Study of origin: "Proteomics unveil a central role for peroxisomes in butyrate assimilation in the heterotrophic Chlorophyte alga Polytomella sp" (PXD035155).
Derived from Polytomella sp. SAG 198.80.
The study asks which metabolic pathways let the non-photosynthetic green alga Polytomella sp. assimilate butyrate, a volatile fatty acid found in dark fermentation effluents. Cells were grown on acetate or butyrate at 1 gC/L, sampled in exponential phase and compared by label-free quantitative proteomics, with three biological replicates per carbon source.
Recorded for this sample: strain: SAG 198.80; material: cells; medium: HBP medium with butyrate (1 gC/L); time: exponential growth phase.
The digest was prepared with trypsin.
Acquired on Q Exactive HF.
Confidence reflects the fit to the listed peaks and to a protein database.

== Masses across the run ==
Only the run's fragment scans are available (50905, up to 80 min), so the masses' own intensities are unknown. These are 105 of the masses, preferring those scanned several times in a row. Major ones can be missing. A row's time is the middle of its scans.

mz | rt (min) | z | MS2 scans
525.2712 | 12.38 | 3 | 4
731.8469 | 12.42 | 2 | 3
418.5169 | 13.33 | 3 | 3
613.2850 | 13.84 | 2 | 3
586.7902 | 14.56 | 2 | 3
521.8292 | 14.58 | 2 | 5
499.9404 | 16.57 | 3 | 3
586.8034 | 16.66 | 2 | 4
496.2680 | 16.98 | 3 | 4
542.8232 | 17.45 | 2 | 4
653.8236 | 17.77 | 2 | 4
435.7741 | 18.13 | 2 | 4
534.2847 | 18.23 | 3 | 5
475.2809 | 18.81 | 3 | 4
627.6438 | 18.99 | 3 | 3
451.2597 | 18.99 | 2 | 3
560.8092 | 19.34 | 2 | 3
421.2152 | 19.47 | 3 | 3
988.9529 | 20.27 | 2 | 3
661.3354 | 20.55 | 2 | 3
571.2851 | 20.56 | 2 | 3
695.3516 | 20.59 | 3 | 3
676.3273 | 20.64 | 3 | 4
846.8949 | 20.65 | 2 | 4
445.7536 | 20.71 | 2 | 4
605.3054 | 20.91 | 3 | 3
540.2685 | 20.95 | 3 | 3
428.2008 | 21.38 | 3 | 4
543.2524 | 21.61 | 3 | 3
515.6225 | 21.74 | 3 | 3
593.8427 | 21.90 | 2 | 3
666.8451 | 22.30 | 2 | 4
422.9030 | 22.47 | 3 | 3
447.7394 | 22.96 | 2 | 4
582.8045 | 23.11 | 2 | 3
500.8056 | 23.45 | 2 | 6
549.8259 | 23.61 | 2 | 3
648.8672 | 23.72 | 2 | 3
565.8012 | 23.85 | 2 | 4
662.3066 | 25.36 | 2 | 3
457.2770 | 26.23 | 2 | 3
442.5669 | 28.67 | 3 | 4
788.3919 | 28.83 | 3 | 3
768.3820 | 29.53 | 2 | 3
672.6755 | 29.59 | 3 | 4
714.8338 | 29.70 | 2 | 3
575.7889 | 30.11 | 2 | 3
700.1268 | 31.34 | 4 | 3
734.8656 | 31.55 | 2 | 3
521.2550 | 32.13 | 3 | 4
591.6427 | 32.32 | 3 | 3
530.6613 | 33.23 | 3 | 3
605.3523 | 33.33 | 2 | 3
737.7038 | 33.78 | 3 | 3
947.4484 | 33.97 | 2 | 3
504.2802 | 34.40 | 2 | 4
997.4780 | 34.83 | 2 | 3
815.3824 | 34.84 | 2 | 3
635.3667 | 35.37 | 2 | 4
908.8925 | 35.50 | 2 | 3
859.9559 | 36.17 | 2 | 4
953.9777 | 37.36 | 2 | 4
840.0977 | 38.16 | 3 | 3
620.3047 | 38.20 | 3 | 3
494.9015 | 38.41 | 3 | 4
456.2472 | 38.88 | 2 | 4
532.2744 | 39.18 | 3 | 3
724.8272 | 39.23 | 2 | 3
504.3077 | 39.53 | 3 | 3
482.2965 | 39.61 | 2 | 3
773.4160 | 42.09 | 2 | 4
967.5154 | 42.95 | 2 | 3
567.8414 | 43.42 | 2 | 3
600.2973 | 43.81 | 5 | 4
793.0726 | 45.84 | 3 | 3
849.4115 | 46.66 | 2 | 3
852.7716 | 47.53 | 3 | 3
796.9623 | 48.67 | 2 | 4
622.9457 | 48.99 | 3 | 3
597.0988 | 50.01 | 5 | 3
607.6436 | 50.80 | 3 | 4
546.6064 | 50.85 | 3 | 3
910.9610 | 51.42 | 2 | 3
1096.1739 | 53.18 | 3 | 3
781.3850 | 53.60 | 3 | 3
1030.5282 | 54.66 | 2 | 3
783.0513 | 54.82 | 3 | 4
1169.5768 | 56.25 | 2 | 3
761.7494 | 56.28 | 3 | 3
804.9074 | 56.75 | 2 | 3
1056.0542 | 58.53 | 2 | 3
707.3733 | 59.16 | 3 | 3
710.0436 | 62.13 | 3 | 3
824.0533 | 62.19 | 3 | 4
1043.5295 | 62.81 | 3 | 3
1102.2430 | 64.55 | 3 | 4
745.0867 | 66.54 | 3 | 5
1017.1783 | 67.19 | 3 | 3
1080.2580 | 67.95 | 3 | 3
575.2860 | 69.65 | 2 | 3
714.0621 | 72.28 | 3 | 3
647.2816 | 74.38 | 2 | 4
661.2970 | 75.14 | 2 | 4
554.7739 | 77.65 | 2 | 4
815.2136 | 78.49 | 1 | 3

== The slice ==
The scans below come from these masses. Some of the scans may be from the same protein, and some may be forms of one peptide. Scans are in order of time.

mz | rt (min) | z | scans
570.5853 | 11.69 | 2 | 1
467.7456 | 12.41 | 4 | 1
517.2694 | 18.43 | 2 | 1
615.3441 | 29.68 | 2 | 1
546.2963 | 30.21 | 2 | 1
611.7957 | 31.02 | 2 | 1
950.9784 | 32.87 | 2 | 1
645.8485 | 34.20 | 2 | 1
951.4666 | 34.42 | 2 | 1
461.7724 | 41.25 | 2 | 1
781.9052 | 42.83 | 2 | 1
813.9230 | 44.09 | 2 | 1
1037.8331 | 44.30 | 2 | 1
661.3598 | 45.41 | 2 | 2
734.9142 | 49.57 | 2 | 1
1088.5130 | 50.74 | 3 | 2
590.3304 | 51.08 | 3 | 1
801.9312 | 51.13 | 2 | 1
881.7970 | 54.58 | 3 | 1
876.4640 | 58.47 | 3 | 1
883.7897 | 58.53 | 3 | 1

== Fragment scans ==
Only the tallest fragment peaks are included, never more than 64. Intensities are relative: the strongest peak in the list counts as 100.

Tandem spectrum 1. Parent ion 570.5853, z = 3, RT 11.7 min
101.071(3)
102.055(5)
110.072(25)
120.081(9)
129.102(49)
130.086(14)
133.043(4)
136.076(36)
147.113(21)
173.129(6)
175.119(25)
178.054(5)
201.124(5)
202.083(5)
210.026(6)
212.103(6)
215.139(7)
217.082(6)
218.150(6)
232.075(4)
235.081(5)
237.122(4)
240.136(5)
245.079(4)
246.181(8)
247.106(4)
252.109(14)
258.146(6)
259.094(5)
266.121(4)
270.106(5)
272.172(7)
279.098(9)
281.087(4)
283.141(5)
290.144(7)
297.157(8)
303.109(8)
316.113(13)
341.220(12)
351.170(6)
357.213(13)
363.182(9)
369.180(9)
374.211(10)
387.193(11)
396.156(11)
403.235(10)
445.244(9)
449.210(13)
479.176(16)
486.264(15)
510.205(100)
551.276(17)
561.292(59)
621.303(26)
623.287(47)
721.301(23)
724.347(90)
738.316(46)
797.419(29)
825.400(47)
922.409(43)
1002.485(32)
Peak identities:
147.113,y(1)
246.181,y(2)
561.292,y(5)
724.347,y(6)
825.400,y(7)
252.109,b(2)
396.156,b(4)
510.205,b(5)
623.287,b(6)
738.316,b(7)
129.102,y(1)-18
130.086,y(1)-17
357.213,y(3)-18
235.081,b(2)-17
721.301,b(7)-17
202.083,int SN
259.094,int EE
316.113,int GEE
479.176,int YGEE
102.055,imm E
110.072,imm H
136.076,imm Y
First choice: HNGSNLDM[+15.9949]TYGEEVK
Estimated probability: 99%
From: Eukaryotic translation initiation factor 3 subunit L (PPAR00522_LOCUS1055, A0A7S0Y9T6, Polytomella parva)

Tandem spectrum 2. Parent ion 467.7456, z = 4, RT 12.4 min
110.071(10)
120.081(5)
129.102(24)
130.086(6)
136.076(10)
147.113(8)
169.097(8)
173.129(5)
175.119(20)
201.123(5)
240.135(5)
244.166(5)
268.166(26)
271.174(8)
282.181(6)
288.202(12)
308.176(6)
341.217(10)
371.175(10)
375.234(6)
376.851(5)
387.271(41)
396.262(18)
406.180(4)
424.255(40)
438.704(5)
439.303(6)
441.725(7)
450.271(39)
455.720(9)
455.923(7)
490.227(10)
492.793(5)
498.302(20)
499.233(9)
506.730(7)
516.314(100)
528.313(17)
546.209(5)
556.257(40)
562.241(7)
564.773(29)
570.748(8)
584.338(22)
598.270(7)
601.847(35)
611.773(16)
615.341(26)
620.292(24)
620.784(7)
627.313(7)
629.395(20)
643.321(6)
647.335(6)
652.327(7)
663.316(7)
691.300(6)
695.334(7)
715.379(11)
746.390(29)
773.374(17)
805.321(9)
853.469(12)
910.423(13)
Peak identities:
175.119,y(1)
288.202,y(2)
387.271,y(3)
516.314,y(4)
629.395,y(5)
773.374,b(6)
910.423,b(7)
455.720,b(7)^2+
499.233,b(8)^2+
556.257,b(9)^2+
371.175,b(9)^3+
620.292,b(10)^2+
271.174,y(2)-17
498.302,y(4)-18
490.227,b(8)-18^2+
611.773,b(10)-17^2+
546.209,int NHYM
110.071,imm H
136.076,imm Y
First choice: VKNHYMHSNQLEVLR
Estimated probability: 99%
From: Eukaryotic translation initiation factor 3 subunit L (PPAR00522_LOCUS1055, A0A7S0Y9T6, Polytomella parva)

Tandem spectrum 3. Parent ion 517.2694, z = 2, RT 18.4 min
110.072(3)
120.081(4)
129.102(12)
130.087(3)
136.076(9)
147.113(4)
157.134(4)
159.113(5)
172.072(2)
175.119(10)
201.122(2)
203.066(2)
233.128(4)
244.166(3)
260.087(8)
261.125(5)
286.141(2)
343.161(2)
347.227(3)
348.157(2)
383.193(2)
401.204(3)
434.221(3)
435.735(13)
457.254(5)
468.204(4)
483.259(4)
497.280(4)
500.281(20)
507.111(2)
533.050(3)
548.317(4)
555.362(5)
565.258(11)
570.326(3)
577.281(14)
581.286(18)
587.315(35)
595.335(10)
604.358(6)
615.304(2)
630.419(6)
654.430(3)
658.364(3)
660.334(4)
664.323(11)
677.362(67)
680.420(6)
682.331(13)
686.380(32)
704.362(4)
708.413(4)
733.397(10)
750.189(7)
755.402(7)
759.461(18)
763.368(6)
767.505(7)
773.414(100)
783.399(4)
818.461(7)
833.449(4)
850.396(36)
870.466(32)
Peak identities:
175.119,y(1)
500.281,y(4)
587.315,y(5)
686.380,y(6)
773.414,y(7)
870.466,y(8)
435.735,y(8)^2+
261.125,b(2)
348.157,b(3)
483.259,y(4)-17
755.402,y(7)-18
233.128,a(2)
136.076,imm Y
First choice: YPSVSPLDR
Estimated probability: 99%
From: Glutaredoxin (PPAR00522_LOCUS16076, A0A7S0VBN1, Polytomella parva)

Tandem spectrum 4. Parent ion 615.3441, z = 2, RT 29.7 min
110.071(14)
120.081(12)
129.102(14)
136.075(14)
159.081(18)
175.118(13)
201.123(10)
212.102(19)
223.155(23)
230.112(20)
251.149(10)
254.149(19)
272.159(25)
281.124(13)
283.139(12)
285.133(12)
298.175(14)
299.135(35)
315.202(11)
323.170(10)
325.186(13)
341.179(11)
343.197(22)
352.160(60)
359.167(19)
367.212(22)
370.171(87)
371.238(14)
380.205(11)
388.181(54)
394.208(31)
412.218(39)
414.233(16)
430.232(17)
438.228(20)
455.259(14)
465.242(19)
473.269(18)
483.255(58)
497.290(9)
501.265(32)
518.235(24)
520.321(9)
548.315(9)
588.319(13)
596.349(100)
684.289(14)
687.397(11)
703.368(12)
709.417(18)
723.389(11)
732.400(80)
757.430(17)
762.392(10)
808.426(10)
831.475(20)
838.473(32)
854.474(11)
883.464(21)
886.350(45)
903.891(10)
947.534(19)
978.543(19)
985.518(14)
Peak identities:
732.400,y(7)
831.475,y(8)
978.543,y(9)
251.149,b(2)
497.290,b(4)
129.102,y(1)-18
201.123,y(2)-17
380.205,b(3)-18
223.155,a(2)
110.071,imm H
120.081,imm F
First choice: HIFVPNFVGAK picked at isotope +1
Estimated probability: 40%
From: Flagellar associated protein (PPAR00522_LOCUS17436, A0A7S0YN34, Polytomella parva), if the peptide is right

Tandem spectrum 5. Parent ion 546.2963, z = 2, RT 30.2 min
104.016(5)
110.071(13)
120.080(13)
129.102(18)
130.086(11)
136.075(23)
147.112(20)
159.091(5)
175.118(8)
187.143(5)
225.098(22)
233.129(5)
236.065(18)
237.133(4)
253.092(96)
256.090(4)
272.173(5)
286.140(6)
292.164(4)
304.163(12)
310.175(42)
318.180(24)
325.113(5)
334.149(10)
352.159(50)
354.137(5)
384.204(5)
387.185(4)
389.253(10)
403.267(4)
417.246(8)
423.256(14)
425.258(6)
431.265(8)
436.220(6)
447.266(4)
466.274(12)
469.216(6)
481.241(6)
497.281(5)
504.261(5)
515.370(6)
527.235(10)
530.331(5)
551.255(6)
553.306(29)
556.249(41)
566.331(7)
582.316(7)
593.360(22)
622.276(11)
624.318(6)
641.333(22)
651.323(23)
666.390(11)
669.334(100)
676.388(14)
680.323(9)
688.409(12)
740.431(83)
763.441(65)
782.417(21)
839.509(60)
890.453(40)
Peak identities:
147.112,y(1)
310.175,y(2)
423.256,y(3)
593.360,y(5)
740.431,y(6)
253.092,b(2)
352.159,b(3)
556.249,b(5)
669.334,b(6)
782.417,b(7)
129.102,y(1)-18
130.086,y(1)-17
292.164,y(2)-18
334.149,b(3)-18
651.323,b(6)-18
225.098,a(2)
641.333,a(6)
237.133,int HV
304.163,int VFG
318.180,int FGL
384.204,int HVF
417.246,int VFGL
431.265,int FGLL
110.071,imm H
120.080,imm F
136.075,imm Y
First choice: DHVFGLLYK
Estimated probability: 99%
From: Eukaryotic translation initiation factor 3 subunit L (PPAR00522_LOCUS1055, A0A7S0Y9T6, Polytomella parva)

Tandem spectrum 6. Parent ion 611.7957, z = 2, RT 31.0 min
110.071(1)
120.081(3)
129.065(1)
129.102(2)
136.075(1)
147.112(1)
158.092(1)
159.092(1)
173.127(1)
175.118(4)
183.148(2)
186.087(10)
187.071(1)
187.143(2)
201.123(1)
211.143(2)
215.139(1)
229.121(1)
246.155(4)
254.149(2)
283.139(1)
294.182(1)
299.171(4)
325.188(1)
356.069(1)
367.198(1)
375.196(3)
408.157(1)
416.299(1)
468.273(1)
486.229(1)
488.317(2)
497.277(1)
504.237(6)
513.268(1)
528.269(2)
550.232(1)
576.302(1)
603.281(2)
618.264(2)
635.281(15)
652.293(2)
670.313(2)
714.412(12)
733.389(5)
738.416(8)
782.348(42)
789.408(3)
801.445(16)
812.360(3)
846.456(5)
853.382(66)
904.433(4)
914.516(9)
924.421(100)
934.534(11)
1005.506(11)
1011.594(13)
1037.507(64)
Peak identities:
175.118,y(1)
246.155,y(2)
375.196,y(3)
504.237,y(4)
635.281,y(5)
782.348,y(6)
853.382,y(7)
924.421,y(8)
1037.507,y(9)
186.087,b(2)
299.171,b(3)
486.229,y(4)-18
158.092,a(2)
603.281,precursor-17^2+
408.157,int FME
120.081,imm F
First choice: GQLAAFMEEAR
Estimated probability: 99%
From: Eukaryotic translation initiation factor 3 subunit L (PPAR00522_LOCUS1055, A0A7S0Y9T6, Polytomella parva)

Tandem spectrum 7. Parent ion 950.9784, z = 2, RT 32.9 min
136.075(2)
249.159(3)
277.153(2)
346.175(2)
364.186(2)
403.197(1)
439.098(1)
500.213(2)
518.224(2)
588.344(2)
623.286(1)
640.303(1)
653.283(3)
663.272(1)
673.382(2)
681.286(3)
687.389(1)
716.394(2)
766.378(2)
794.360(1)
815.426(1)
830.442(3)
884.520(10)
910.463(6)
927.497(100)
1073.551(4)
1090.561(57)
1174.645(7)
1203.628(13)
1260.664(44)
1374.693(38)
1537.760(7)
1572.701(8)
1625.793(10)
Peak identities:
588.344,y(5)
716.394,y(6)
830.442,y(7)
927.497,y(8)
1090.561,y(9)
1203.628,y(10)
1260.664,y(11)
1374.693,y(12)
1537.760,y(13)
277.153,b(2)
364.186,b(3)
910.463,y(8)-17
346.175,b(3)-18
623.286,b(5)-18
681.286,b(6)-17
794.360,b(7)-17
249.159,a(2)
640.303,int PNQSNV
136.075,imm Y
First choice: LYSYNGLYPNQSNVLR
Estimated probability: 99%
From: Eukaryotic translation initiation factor 3 subunit L (PPAR00522_LOCUS1055, A0A7S0Y9T6, Polytomella parva)

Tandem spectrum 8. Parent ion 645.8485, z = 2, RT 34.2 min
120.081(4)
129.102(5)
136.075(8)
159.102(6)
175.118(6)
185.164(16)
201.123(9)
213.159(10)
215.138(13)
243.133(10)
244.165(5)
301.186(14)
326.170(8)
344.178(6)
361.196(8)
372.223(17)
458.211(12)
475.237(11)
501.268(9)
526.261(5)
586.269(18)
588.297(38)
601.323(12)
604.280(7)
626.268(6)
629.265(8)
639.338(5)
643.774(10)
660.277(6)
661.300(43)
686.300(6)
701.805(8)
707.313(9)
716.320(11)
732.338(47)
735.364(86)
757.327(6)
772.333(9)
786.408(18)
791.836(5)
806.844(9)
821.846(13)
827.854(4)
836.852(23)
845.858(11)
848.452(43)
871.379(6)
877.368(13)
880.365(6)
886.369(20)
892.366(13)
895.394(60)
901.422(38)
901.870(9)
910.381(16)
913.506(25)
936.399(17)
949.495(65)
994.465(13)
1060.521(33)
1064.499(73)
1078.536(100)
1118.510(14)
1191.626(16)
Peak identities:
244.165,y(2)
301.186,y(3)
372.223,y(4)
501.268,y(5)
588.297,y(6)
735.364,y(7)
848.452,y(8)
949.495,y(9)
1078.536,y(10)
1191.626,y(11)
213.159,b(2)
129.102,y(1)-18
1060.521,y(10)-18
185.164,a(2)
326.170,int LET-18
344.178,int LET
120.081,imm F
First choice: VLETLFSEAGPK
Estimated probability: 99%
From: Eukaryotic translation initiation factor 3 subunit L (PPAR00522_LOCUS1055, A0A7S0Y9T6, Polytomella parva)

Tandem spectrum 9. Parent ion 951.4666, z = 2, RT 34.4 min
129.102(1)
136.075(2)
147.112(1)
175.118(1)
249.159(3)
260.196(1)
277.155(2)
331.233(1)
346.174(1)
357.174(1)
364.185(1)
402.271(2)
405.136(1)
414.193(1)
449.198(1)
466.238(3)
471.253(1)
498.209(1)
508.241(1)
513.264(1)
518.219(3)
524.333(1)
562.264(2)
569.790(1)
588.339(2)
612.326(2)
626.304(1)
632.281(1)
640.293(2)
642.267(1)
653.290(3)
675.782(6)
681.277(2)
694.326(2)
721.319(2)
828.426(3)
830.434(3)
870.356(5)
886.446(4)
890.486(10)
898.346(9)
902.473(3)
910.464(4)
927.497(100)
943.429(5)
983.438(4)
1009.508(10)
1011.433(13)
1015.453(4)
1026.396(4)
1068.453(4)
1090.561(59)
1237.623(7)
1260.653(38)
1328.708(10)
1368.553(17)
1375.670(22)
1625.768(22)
Relative to scan 7, the neutral mass is about 0.98 Da heavier. Recurring here: that scan's b(2), b(3), y(5), y(7), y(8), y(9) and y(11). Shifted by that mass: scan 7's y(12) to 1375.670.
Peak identities:
175.118,y(1)
588.339,y(5)
830.434,y(7)
927.497,y(8)
1090.561,y(9)
1260.653,y(11)
1375.670,y(12)
1625.768,y(14)
277.155,b(2)
364.185,b(3)
642.267,b(5)
910.464,y(8)-17
346.174,b(3)-18
681.277,b(6)-18
249.159,a(2)
449.198,int YN[+0.9840]GL
640.293,int PNQSNV
136.075,imm Y
First choice: LYSYN[+0.9840]GLYPNQSNVLR
Estimated probability: 99%
From: Eukaryotic translation initiation factor 3 subunit L (PPAR00522_LOCUS1055, A0A7S0Y9T6, Polytomella parva)

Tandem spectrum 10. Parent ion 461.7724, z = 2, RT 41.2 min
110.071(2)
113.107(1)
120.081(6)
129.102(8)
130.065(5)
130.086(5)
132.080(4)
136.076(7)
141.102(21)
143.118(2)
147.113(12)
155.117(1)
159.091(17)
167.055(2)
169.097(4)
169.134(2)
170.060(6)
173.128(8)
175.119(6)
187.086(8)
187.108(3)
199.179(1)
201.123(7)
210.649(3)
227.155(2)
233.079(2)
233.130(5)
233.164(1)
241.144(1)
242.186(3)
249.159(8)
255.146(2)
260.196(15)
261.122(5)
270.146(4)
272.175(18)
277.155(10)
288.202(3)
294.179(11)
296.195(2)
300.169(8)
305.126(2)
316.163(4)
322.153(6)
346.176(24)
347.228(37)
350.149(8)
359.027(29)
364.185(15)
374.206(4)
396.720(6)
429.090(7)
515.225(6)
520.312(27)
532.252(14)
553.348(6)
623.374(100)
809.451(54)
Peak identities:
147.113,y(1)
260.196,y(2)
347.228,y(3)
623.374,y(5)
809.451,y(6)
300.169,b(2)
129.102,y(1)-18
130.086,y(1)-17
242.186,y(2)-18
396.720,y(6)-17^2+
272.175,a(2)
173.128,int LS-28
201.123,int LS
249.159,int YL-28
277.155,int YL
322.153,int WY-28
346.176,int YLS-18
350.149,int WY
364.185,int YLS
136.076,imm Y
159.091,imm W
First choice: LWYLSIK
Estimated probability: 98%
From: Large ribosomal subunit protein uL29m (PPAR00522_LOCUS17029, A0A7S0VDR6, Polytomella parva)

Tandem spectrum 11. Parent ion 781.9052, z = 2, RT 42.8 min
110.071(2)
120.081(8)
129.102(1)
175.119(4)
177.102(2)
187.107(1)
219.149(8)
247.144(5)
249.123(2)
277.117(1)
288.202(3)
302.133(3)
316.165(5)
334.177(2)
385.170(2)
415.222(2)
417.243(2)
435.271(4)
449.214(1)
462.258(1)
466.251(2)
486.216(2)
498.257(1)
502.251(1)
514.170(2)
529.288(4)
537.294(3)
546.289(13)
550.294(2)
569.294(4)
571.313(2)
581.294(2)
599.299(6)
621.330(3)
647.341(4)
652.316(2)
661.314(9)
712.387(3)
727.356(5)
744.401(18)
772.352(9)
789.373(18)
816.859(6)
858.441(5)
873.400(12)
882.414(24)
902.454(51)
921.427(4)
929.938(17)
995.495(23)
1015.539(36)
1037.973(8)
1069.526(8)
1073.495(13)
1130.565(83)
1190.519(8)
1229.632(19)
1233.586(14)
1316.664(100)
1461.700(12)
Peak identities:
175.119,y(1)
288.202,y(2)
417.243,y(3)
546.289,y(4)
661.314,y(5)
789.373,y(6)
902.454,y(7)
1015.539,y(8)
1130.565,y(9)
1229.632,y(10)
1316.664,y(11)
247.144,b(2)
334.177,b(3)
772.352,y(6)-17
316.165,b(3)-18
219.149,a(2)
187.107,int VS
302.133,int SVD
486.216,int LQDE
120.081,imm F
First choice: FVSVDILQDEELR
Estimated probability: 99%
From: Glutaredoxin (PPAR00522_LOCUS16076, A0A7S0VBN1, Polytomella parva)

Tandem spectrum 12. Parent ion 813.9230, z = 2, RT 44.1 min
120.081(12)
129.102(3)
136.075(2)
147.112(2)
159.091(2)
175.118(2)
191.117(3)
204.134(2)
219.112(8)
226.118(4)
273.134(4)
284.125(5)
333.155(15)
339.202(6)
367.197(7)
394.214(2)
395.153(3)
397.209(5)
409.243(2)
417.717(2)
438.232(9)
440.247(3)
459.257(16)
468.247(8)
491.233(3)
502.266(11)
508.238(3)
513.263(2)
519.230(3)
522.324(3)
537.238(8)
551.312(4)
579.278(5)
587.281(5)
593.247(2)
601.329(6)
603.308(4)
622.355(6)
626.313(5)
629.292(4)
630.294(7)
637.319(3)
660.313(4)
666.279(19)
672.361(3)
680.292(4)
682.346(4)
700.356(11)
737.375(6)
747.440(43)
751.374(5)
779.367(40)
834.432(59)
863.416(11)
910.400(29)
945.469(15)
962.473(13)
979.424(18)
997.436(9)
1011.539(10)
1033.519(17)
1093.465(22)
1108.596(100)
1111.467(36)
Peak identities:
147.112,y(1)
409.243,y(3)
522.324,y(4)
747.440,y(6)
1011.539,y(8)
1108.596,y(9)
219.112,b(2)
333.155,b(3)
519.230,b(4)
129.102,y(1)-18
191.117,a(2)
339.202,int PQL
502.266,int YPQL
587.281,int PTYPQ
601.329,int PQLYV
120.081,imm F
136.075,imm Y
159.091,imm W
First choice: FANWPTYPQLYVK
Estimated probability: 99%
From: Glutaredoxin (PPAR00522_LOCUS16076, A0A7S0VBN1, Polytomella parva)
Likely interfering peptide: VANHDELMSNFFAQPDALAYGK/3 at m/z 813.38, with y(2) 204.134, y(3) 367.197, y(4) 438.232, b(5) 537.238, y(6) 622.355, b(6) 666.279, y(7) 737.375, b(7) 779.367, y(8) 834.432, b(8) 910.400, b(9) 997.436

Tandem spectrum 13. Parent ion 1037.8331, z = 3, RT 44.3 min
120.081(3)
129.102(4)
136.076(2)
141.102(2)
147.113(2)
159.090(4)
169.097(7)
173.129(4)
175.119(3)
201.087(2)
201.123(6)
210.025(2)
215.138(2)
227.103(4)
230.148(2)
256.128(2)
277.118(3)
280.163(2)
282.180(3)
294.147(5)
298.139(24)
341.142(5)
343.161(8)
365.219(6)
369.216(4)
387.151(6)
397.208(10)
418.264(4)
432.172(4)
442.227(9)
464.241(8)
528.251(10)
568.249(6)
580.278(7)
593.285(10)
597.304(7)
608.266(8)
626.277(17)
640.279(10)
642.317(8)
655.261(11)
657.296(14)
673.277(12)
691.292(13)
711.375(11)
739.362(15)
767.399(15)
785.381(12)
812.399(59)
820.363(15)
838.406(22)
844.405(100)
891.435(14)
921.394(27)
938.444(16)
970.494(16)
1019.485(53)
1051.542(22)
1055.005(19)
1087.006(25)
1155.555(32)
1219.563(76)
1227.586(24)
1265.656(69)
Peak identities:
147.113,y(1)
294.147,y(2)
528.251,y(4)
657.296,y(5)
820.363,y(6)
921.394,y(7)
1219.563,y(10)
844.405,y(14)^2+
1087.006,y(19)^2+
201.123,b(2)
369.216,b(4)
711.375,b(7)
129.102,y(1)-18
230.148,y(2)-64
277.118,y(2)-17
970.494,y(8)-64
1055.005,y(19)-64^2+
280.163,b(3)-18
938.444,b(18)-17^2+
173.129,a(2)
256.128,int SPA
298.139,int PAE
343.161,int EVN
387.151,int AEAD
397.208,int PAEV
442.227,int VNDL
626.277,int PAEVND
120.081,imm F
136.076,imm Y
First choice: LSPAEVNDLVAEADPENKGQITYESFM[+15.9949]K
Estimated probability: 90%
From: EF-hand domain-containing protein (PPAR00522_LOCUS8307, A0A7S0YEH7, Polytomella parva)

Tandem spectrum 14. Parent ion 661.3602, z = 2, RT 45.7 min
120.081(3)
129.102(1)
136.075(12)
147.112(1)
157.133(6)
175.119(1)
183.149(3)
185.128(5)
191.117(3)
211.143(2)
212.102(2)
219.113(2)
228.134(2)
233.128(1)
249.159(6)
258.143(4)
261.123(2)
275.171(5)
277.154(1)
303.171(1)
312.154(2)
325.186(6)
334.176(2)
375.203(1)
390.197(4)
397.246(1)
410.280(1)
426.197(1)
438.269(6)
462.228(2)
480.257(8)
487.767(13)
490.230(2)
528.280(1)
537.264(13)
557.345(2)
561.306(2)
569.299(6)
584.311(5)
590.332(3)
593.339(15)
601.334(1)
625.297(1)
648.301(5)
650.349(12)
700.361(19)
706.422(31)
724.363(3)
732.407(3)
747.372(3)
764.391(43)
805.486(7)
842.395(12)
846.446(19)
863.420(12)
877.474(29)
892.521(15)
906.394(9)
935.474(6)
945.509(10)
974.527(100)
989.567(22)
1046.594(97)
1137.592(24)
Peak identities:
147.112,y(1)
275.171,y(2)
390.197,y(3)
537.264,y(4)
650.349,y(5)
764.391,y(6)
877.474,y(7)
974.527,y(8)
487.767,y(8)^2+
1137.592,y(9)
569.299,y(9)^2+
185.128,b(2)
129.102,y(1)-18
258.143,y(2)-17
747.372,y(6)-17
157.133,a(2)
183.149,int PI-28
211.143,int PI
228.134,int IN
233.128,int YP-28
249.159,int IY-28
261.123,int YP
277.154,int IY
325.186,int PIN
375.203,int NLF
438.269,int PINL
490.230,int NLFD
700.361,int PINLFD
120.081,imm F
136.075,imm Y
First choice: AIYPINLFDQK
Estimated probability: 99%
From: Eukaryotic translation initiation factor 3 subunit L (PPAR00522_LOCUS1055, A0A7S0Y9T6, Polytomella parva)

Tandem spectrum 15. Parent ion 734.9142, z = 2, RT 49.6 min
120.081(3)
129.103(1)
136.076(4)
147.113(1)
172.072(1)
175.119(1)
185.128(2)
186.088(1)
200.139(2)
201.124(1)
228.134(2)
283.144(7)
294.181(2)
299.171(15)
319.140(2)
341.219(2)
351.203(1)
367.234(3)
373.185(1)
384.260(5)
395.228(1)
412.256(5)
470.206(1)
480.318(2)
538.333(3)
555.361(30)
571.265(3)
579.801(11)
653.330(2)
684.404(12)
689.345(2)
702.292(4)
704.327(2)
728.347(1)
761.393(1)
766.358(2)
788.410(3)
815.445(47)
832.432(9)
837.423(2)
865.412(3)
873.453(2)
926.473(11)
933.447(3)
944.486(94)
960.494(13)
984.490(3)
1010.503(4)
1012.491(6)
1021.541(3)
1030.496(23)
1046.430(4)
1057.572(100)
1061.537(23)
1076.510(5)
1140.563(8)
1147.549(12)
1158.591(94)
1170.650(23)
Peak identities:
175.119,y(1)
555.361,y(5)
684.404,y(6)
815.445,y(7)
944.486,y(8)
1057.572,y(9)
1170.650,y(10)
185.128,b(2)
299.171,b(3)
412.256,b(4)
538.333,y(5)-17
926.473,y(8)-18
395.228,b(4)-17
384.260,a(4)
186.088,int AN
200.139,int NL-28
228.134,int NL
341.219,int NLL
First choice: LANLLEMEPAVLR
Estimated probability: 99%
From: Eukaryotic translation initiation factor 3 subunit L (PPAR00522_LOCUS1055, A0A7S0Y9T6, Polytomella parva)

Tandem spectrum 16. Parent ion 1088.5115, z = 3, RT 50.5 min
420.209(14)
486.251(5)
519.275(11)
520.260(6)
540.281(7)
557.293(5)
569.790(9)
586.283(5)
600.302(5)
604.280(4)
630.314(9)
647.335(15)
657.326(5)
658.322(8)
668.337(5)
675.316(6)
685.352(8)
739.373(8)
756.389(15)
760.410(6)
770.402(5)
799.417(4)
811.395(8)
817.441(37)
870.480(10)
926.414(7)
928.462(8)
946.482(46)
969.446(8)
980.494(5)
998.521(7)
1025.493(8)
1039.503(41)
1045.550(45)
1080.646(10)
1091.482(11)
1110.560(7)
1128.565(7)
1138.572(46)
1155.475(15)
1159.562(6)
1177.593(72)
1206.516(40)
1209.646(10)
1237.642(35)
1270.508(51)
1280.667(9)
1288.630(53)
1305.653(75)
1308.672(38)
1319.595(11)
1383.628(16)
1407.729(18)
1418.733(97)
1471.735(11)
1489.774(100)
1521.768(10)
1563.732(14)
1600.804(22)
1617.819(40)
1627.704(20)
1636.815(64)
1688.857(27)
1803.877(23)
Peak identities:
604.280,y(4)
675.316,y(5)
1155.475,y(9)
1270.508,y(10)
1627.704,y(13)
811.395,b(7)
1039.503,b(9)
520.260,b(9)^2+
1138.572,b(10)
569.790,b(10)^2+
1237.642,b(11)
1308.672,b(12)
1407.729,b(13)
1521.768,b(14)
1636.815,b(15)
540.281,y(4)-64
1091.482,y(9)-64
1206.516,y(10)-64
1319.595,y(11)-64
1209.646,a(11)
First choice: IAEERPDVEVVAVNDPFIDGEYMAYM[+15.9949]FK
Estimated probability: 35%

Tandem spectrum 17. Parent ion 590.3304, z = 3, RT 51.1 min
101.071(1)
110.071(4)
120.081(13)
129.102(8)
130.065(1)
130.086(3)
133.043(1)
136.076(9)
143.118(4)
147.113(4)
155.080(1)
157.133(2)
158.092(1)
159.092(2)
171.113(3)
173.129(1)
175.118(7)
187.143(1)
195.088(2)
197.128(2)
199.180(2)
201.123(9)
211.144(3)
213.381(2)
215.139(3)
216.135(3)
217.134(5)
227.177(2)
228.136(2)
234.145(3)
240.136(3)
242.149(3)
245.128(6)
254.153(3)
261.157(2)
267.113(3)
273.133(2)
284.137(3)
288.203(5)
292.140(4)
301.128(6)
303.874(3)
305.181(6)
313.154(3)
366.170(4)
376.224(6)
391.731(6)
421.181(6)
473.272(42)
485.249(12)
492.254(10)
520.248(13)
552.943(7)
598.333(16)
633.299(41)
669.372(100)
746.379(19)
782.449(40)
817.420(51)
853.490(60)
Peak identities:
147.113,y(1)
305.181,y(3)
376.224,y(4)
473.272,y(5)
633.299,y(6)
746.379,y(7)
817.420,y(8)
301.128,b(2)
485.249,b(4)
598.333,b(5)
669.372,b(6)
782.449,b(7)
391.731,b(7)^2+
853.490,b(8)
129.102,y(1)-18
130.086,y(1)-17
201.123,y(2)-17
228.136,y(5)-18^2+
273.133,a(2)
143.118,int AV-28
171.113,int AV
242.149,int AVA
110.071,imm H
133.043,imm C(cam)
136.076,imm Y
First choice: HYALLALAVALC[+57.0215]PASAK
Estimated probability: 99%
From: Eukaryotic translation initiation factor 3 subunit L (PPAR00522_LOCUS1055, A0A7S0Y9T6, Polytomella parva)

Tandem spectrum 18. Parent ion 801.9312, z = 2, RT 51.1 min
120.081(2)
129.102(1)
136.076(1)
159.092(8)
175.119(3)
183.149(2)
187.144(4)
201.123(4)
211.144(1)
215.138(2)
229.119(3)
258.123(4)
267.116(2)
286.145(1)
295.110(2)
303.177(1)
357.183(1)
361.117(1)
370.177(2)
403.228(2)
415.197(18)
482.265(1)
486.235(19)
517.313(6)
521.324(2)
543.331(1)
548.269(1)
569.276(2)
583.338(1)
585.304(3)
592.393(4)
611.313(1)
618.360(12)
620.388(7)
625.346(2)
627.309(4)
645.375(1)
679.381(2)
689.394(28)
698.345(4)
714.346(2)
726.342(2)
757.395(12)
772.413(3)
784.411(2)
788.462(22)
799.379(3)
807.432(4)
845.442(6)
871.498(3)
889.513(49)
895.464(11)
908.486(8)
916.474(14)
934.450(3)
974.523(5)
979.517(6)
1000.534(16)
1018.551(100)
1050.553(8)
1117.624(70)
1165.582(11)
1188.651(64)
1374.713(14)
Peak identities:
175.119,y(1)
303.177,y(2)
517.313,y(4)
618.360,y(5)
689.394,y(6)
788.462,y(7)
889.513,y(8)
1018.551,y(9)
1117.624,y(10)
1188.651,y(11)
229.119,b(2)
415.197,b(3)
486.235,b(4)
585.304,b(5)
714.346,b(6)
871.498,y(8)-18
1000.534,y(9)-18
201.123,a(2)
187.144,int TL-28
215.138,int TL
258.123,int WA
159.092,imm W
First choice: DIWAVETVATTLQR
Estimated probability: 99%
From: Eukaryotic translation initiation factor 3 subunit L (PPAR00522_LOCUS1055, A0A7S0Y9T6, Polytomella parva)

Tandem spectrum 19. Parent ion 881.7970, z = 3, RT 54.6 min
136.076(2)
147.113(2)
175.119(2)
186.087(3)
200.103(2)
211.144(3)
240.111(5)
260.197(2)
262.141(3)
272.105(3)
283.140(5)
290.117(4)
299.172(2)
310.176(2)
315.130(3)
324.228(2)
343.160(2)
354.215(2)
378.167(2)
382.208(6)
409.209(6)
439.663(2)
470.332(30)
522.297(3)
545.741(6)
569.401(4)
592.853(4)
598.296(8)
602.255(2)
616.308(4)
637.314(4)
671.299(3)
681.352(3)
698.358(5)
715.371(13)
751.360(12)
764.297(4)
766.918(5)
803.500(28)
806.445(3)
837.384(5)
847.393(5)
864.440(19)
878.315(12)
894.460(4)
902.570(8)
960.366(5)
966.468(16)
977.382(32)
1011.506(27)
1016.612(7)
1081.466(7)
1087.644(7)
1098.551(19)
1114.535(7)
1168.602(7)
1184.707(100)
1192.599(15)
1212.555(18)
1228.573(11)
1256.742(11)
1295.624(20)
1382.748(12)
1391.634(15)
Peak identities:
147.113,y(1)
260.197,y(2)
470.332,y(4)
569.401,y(5)
803.500,y(7)
902.570,y(8)
1016.612,y(9)
1087.644,y(10)
1184.707,y(11)
592.853,y(11)^2+
186.087,b(2)
315.130,b(3)
878.315,b(8)
977.382,b(9)
960.366,b(9)-17
200.103,int AQ
211.144,int PL
283.140,int PAN
299.172,int AQV
324.228,int PLL
382.208,int PANV
616.308,int PANVSF
First choice: NAETGEEM[+15.9949]VIAQVAPANVSFVPLLK
Estimated probability: 99%
From: Eukaryotic translation initiation factor 3 subunit L (PPAR00522_LOCUS1055, A0A7S0Y9T6, Polytomella parva)

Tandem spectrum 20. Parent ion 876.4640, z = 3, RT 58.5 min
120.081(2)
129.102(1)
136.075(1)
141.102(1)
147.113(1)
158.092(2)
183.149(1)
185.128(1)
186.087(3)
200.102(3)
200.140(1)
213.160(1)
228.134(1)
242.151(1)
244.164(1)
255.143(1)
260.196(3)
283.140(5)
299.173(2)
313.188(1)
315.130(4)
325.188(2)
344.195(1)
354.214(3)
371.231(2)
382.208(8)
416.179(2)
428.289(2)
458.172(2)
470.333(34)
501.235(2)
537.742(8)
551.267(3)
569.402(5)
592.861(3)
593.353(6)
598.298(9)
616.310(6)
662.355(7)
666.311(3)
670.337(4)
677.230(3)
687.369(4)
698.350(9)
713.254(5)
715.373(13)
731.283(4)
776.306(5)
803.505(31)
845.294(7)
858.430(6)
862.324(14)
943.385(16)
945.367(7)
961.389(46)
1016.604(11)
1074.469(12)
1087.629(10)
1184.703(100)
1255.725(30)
Against scan 19, this peptide measures about 16.00 Da lighter. Recurring here: scan 19's y(1), y(2), y(4), y(5), y(7), y(9), y(11) and y(11)^2+. Shifted by that mass: scan 19's b(8) to 862.324, b(9) to 961.389.
Peak identities:
147.113,y(1)
260.196,y(2)
470.333,y(4)
569.402,y(5)
803.505,y(7)
1016.604,y(9)
1184.703,y(11)
592.861,y(11)^2+
1255.725,y(12)
186.087,b(2)
315.130,b(3)
416.179,b(4)
731.283,b(7)
862.324,b(8)
961.389,b(9)
1074.469,b(10)
129.102,y(1)-18
845.294,b(8)-17
943.385,b(9)-18
158.092,a(2)
185.128,int IA
200.102,int AQ
200.140,int QV-28
213.160,int VI
228.134,int QV
283.140,int PAN
299.173,int AQV
313.188,int IAQ
344.195,int FVP
382.208,int PANV
616.310,int PANVSF
120.081,imm F
First choice: NAETGEEMVIAQVAPANVSFVPLLK
Estimated probability: 99%
From: Eukaryotic translation initiation factor 3 subunit L (PPAR00522_LOCUS1055, A0A7S0Y9T6, Polytomella parva)

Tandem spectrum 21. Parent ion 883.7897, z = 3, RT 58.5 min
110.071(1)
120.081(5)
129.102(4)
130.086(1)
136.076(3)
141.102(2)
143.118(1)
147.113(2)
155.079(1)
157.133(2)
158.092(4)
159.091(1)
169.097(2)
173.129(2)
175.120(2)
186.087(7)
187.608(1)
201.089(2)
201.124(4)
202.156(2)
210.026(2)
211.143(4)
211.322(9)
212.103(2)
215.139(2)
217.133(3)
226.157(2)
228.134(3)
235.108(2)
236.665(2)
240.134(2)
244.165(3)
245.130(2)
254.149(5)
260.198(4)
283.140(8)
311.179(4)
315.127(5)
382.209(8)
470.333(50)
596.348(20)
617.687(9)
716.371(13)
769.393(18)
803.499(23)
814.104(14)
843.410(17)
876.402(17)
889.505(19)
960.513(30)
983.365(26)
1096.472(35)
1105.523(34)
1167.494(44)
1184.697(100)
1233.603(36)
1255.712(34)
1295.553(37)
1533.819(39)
Peak identities:
147.113,y(1)
260.198,y(2)
470.333,y(4)
803.499,y(7)
1184.697,y(11)
186.087,b(2)
315.127,b(3)
983.365,b(9)
1096.472,b(10)
1167.494,b(11)
1295.553,b(12)
129.102,y(1)-18
130.086,y(1)-17
158.092,a(2)
141.102,int AP-28
169.097,int AP
201.089,int AE
211.143,int PL
228.134,int QV
235.108,int SF
240.134,int APA
283.140,int PAN
382.209,int PANV
120.081,imm F
First choice: NAETGEEMVIAQVAPANVSFVPLLK with a sodium ion in place of a proton (+21.982 Da) (unlocalised)
Estimated probability: 40%
From: Eukaryotic translation initiation factor 3 subunit L (PPAR00522_LOCUS1055, A0A7S0Y9T6, Polytomella parva), if the peptide is right

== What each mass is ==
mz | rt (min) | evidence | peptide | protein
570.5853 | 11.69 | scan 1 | HNGSNLDM[+15.9949]TYGEEVK | Eukaryotic translation initiation factor 3 subunit L (A0A7S0Y9T6)
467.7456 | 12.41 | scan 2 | VKNHYMHSNQLEVLR | Eukaryotic translation initiation factor 3 subunit L (A0A7S0Y9T6)
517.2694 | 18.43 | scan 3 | YPSVSPLDR | Glutaredoxin (A0A7S0VBN1)
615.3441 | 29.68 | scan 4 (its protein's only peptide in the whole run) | HIFVPNFVGAK picked at isotope +1 (only a guess) | Flagellar associated protein (A0A7S0YN34), if the peptide is right (rests on one peptide)
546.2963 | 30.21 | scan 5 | DHVFGLLYK | Eukaryotic translation initiation factor 3 subunit L (A0A7S0Y9T6)
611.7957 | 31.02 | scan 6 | GQLAAFMEEAR | Eukaryotic translation initiation factor 3 subunit L (A0A7S0Y9T6)
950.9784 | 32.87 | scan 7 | LYSYNGLYPNQSNVLR | Eukaryotic translation initiation factor 3 subunit L (A0A7S0Y9T6)
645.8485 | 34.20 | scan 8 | VLETLFSEAGPK | Eukaryotic translation initiation factor 3 subunit L (A0A7S0Y9T6)
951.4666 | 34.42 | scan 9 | LYSYN[+0.9840]GLYPNQSNVLR | Eukaryotic translation initiation factor 3 subunit L (A0A7S0Y9T6)
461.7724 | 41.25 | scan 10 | LWYLSIK | Large ribosomal subunit protein uL29m (A0A7S0VDR6)
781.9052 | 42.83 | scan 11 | FVSVDILQDEELR | Glutaredoxin (A0A7S0VBN1)
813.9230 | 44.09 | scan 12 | FANWPTYPQLYVK | Glutaredoxin (A0A7S0VBN1)
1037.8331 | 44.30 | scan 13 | LSPAEVNDLVAEADPENKGQITYESFM[+15.9949]K | EF-hand domain-containing protein (A0A7S0YEH7)
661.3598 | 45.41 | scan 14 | AIYPINLFDQK | Eukaryotic translation initiation factor 3 subunit L (A0A7S0Y9T6)
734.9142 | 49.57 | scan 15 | LANLLEMEPAVLR | Eukaryotic translation initiation factor 3 subunit L (A0A7S0Y9T6)
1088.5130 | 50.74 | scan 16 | IAEERPDVEVVAVNDPFIDGEYMAYM[+15.9949]FK (only a guess) | -
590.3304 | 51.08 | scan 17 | HYALLALAVALC[+57.0215]PASAK | Eukaryotic translation initiation factor 3 subunit L (A0A7S0Y9T6)
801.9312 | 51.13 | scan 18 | DIWAVETVATTLQR | Eukaryotic translation initiation factor 3 subunit L (A0A7S0Y9T6)
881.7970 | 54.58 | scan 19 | NAETGEEM[+15.9949]VIAQVAPANVSFVPLLK | Eukaryotic translation initiation factor 3 subunit L (A0A7S0Y9T6)
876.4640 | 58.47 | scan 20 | NAETGEEMVIAQVAPANVSFVPLLK | Eukaryotic translation initiation factor 3 subunit L (A0A7S0Y9T6)
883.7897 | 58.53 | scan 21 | NAETGEEMVIAQVAPANVSFVPLLK with a sodium ion in place of a proton (+21.982 Da) (unlocalised) (only a guess) | Eukaryotic translation initiation factor 3 subunit L (A0A7S0Y9T6), if the peptide is right

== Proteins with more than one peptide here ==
- Scans 1, 2, 5, 6, 7, 8, 9, 14, 15, 17, 18, 19 and 20: 11 peptides of Eukaryotic translation initiation factor 3 subunit L (PPAR00522_LOCUS1055, A0A7S0Y9T6, Polytomella parva). These scans cover residues 71-79, 162-175, 194-209, 235-245, 290-304, 309-325, 356-367, 390-400, 423-435, 450-464 and 475-499 of its 519 residues. Scan 21 may belong here too.
- Scans 3, 11 and 12: 3 peptides of Glutaredoxin (PPAR00522_LOCUS16076, A0A7S0VBN1, Polytomella parva). These scans cover residues 107-115, 155-167 and 284-296 of its 326 residues.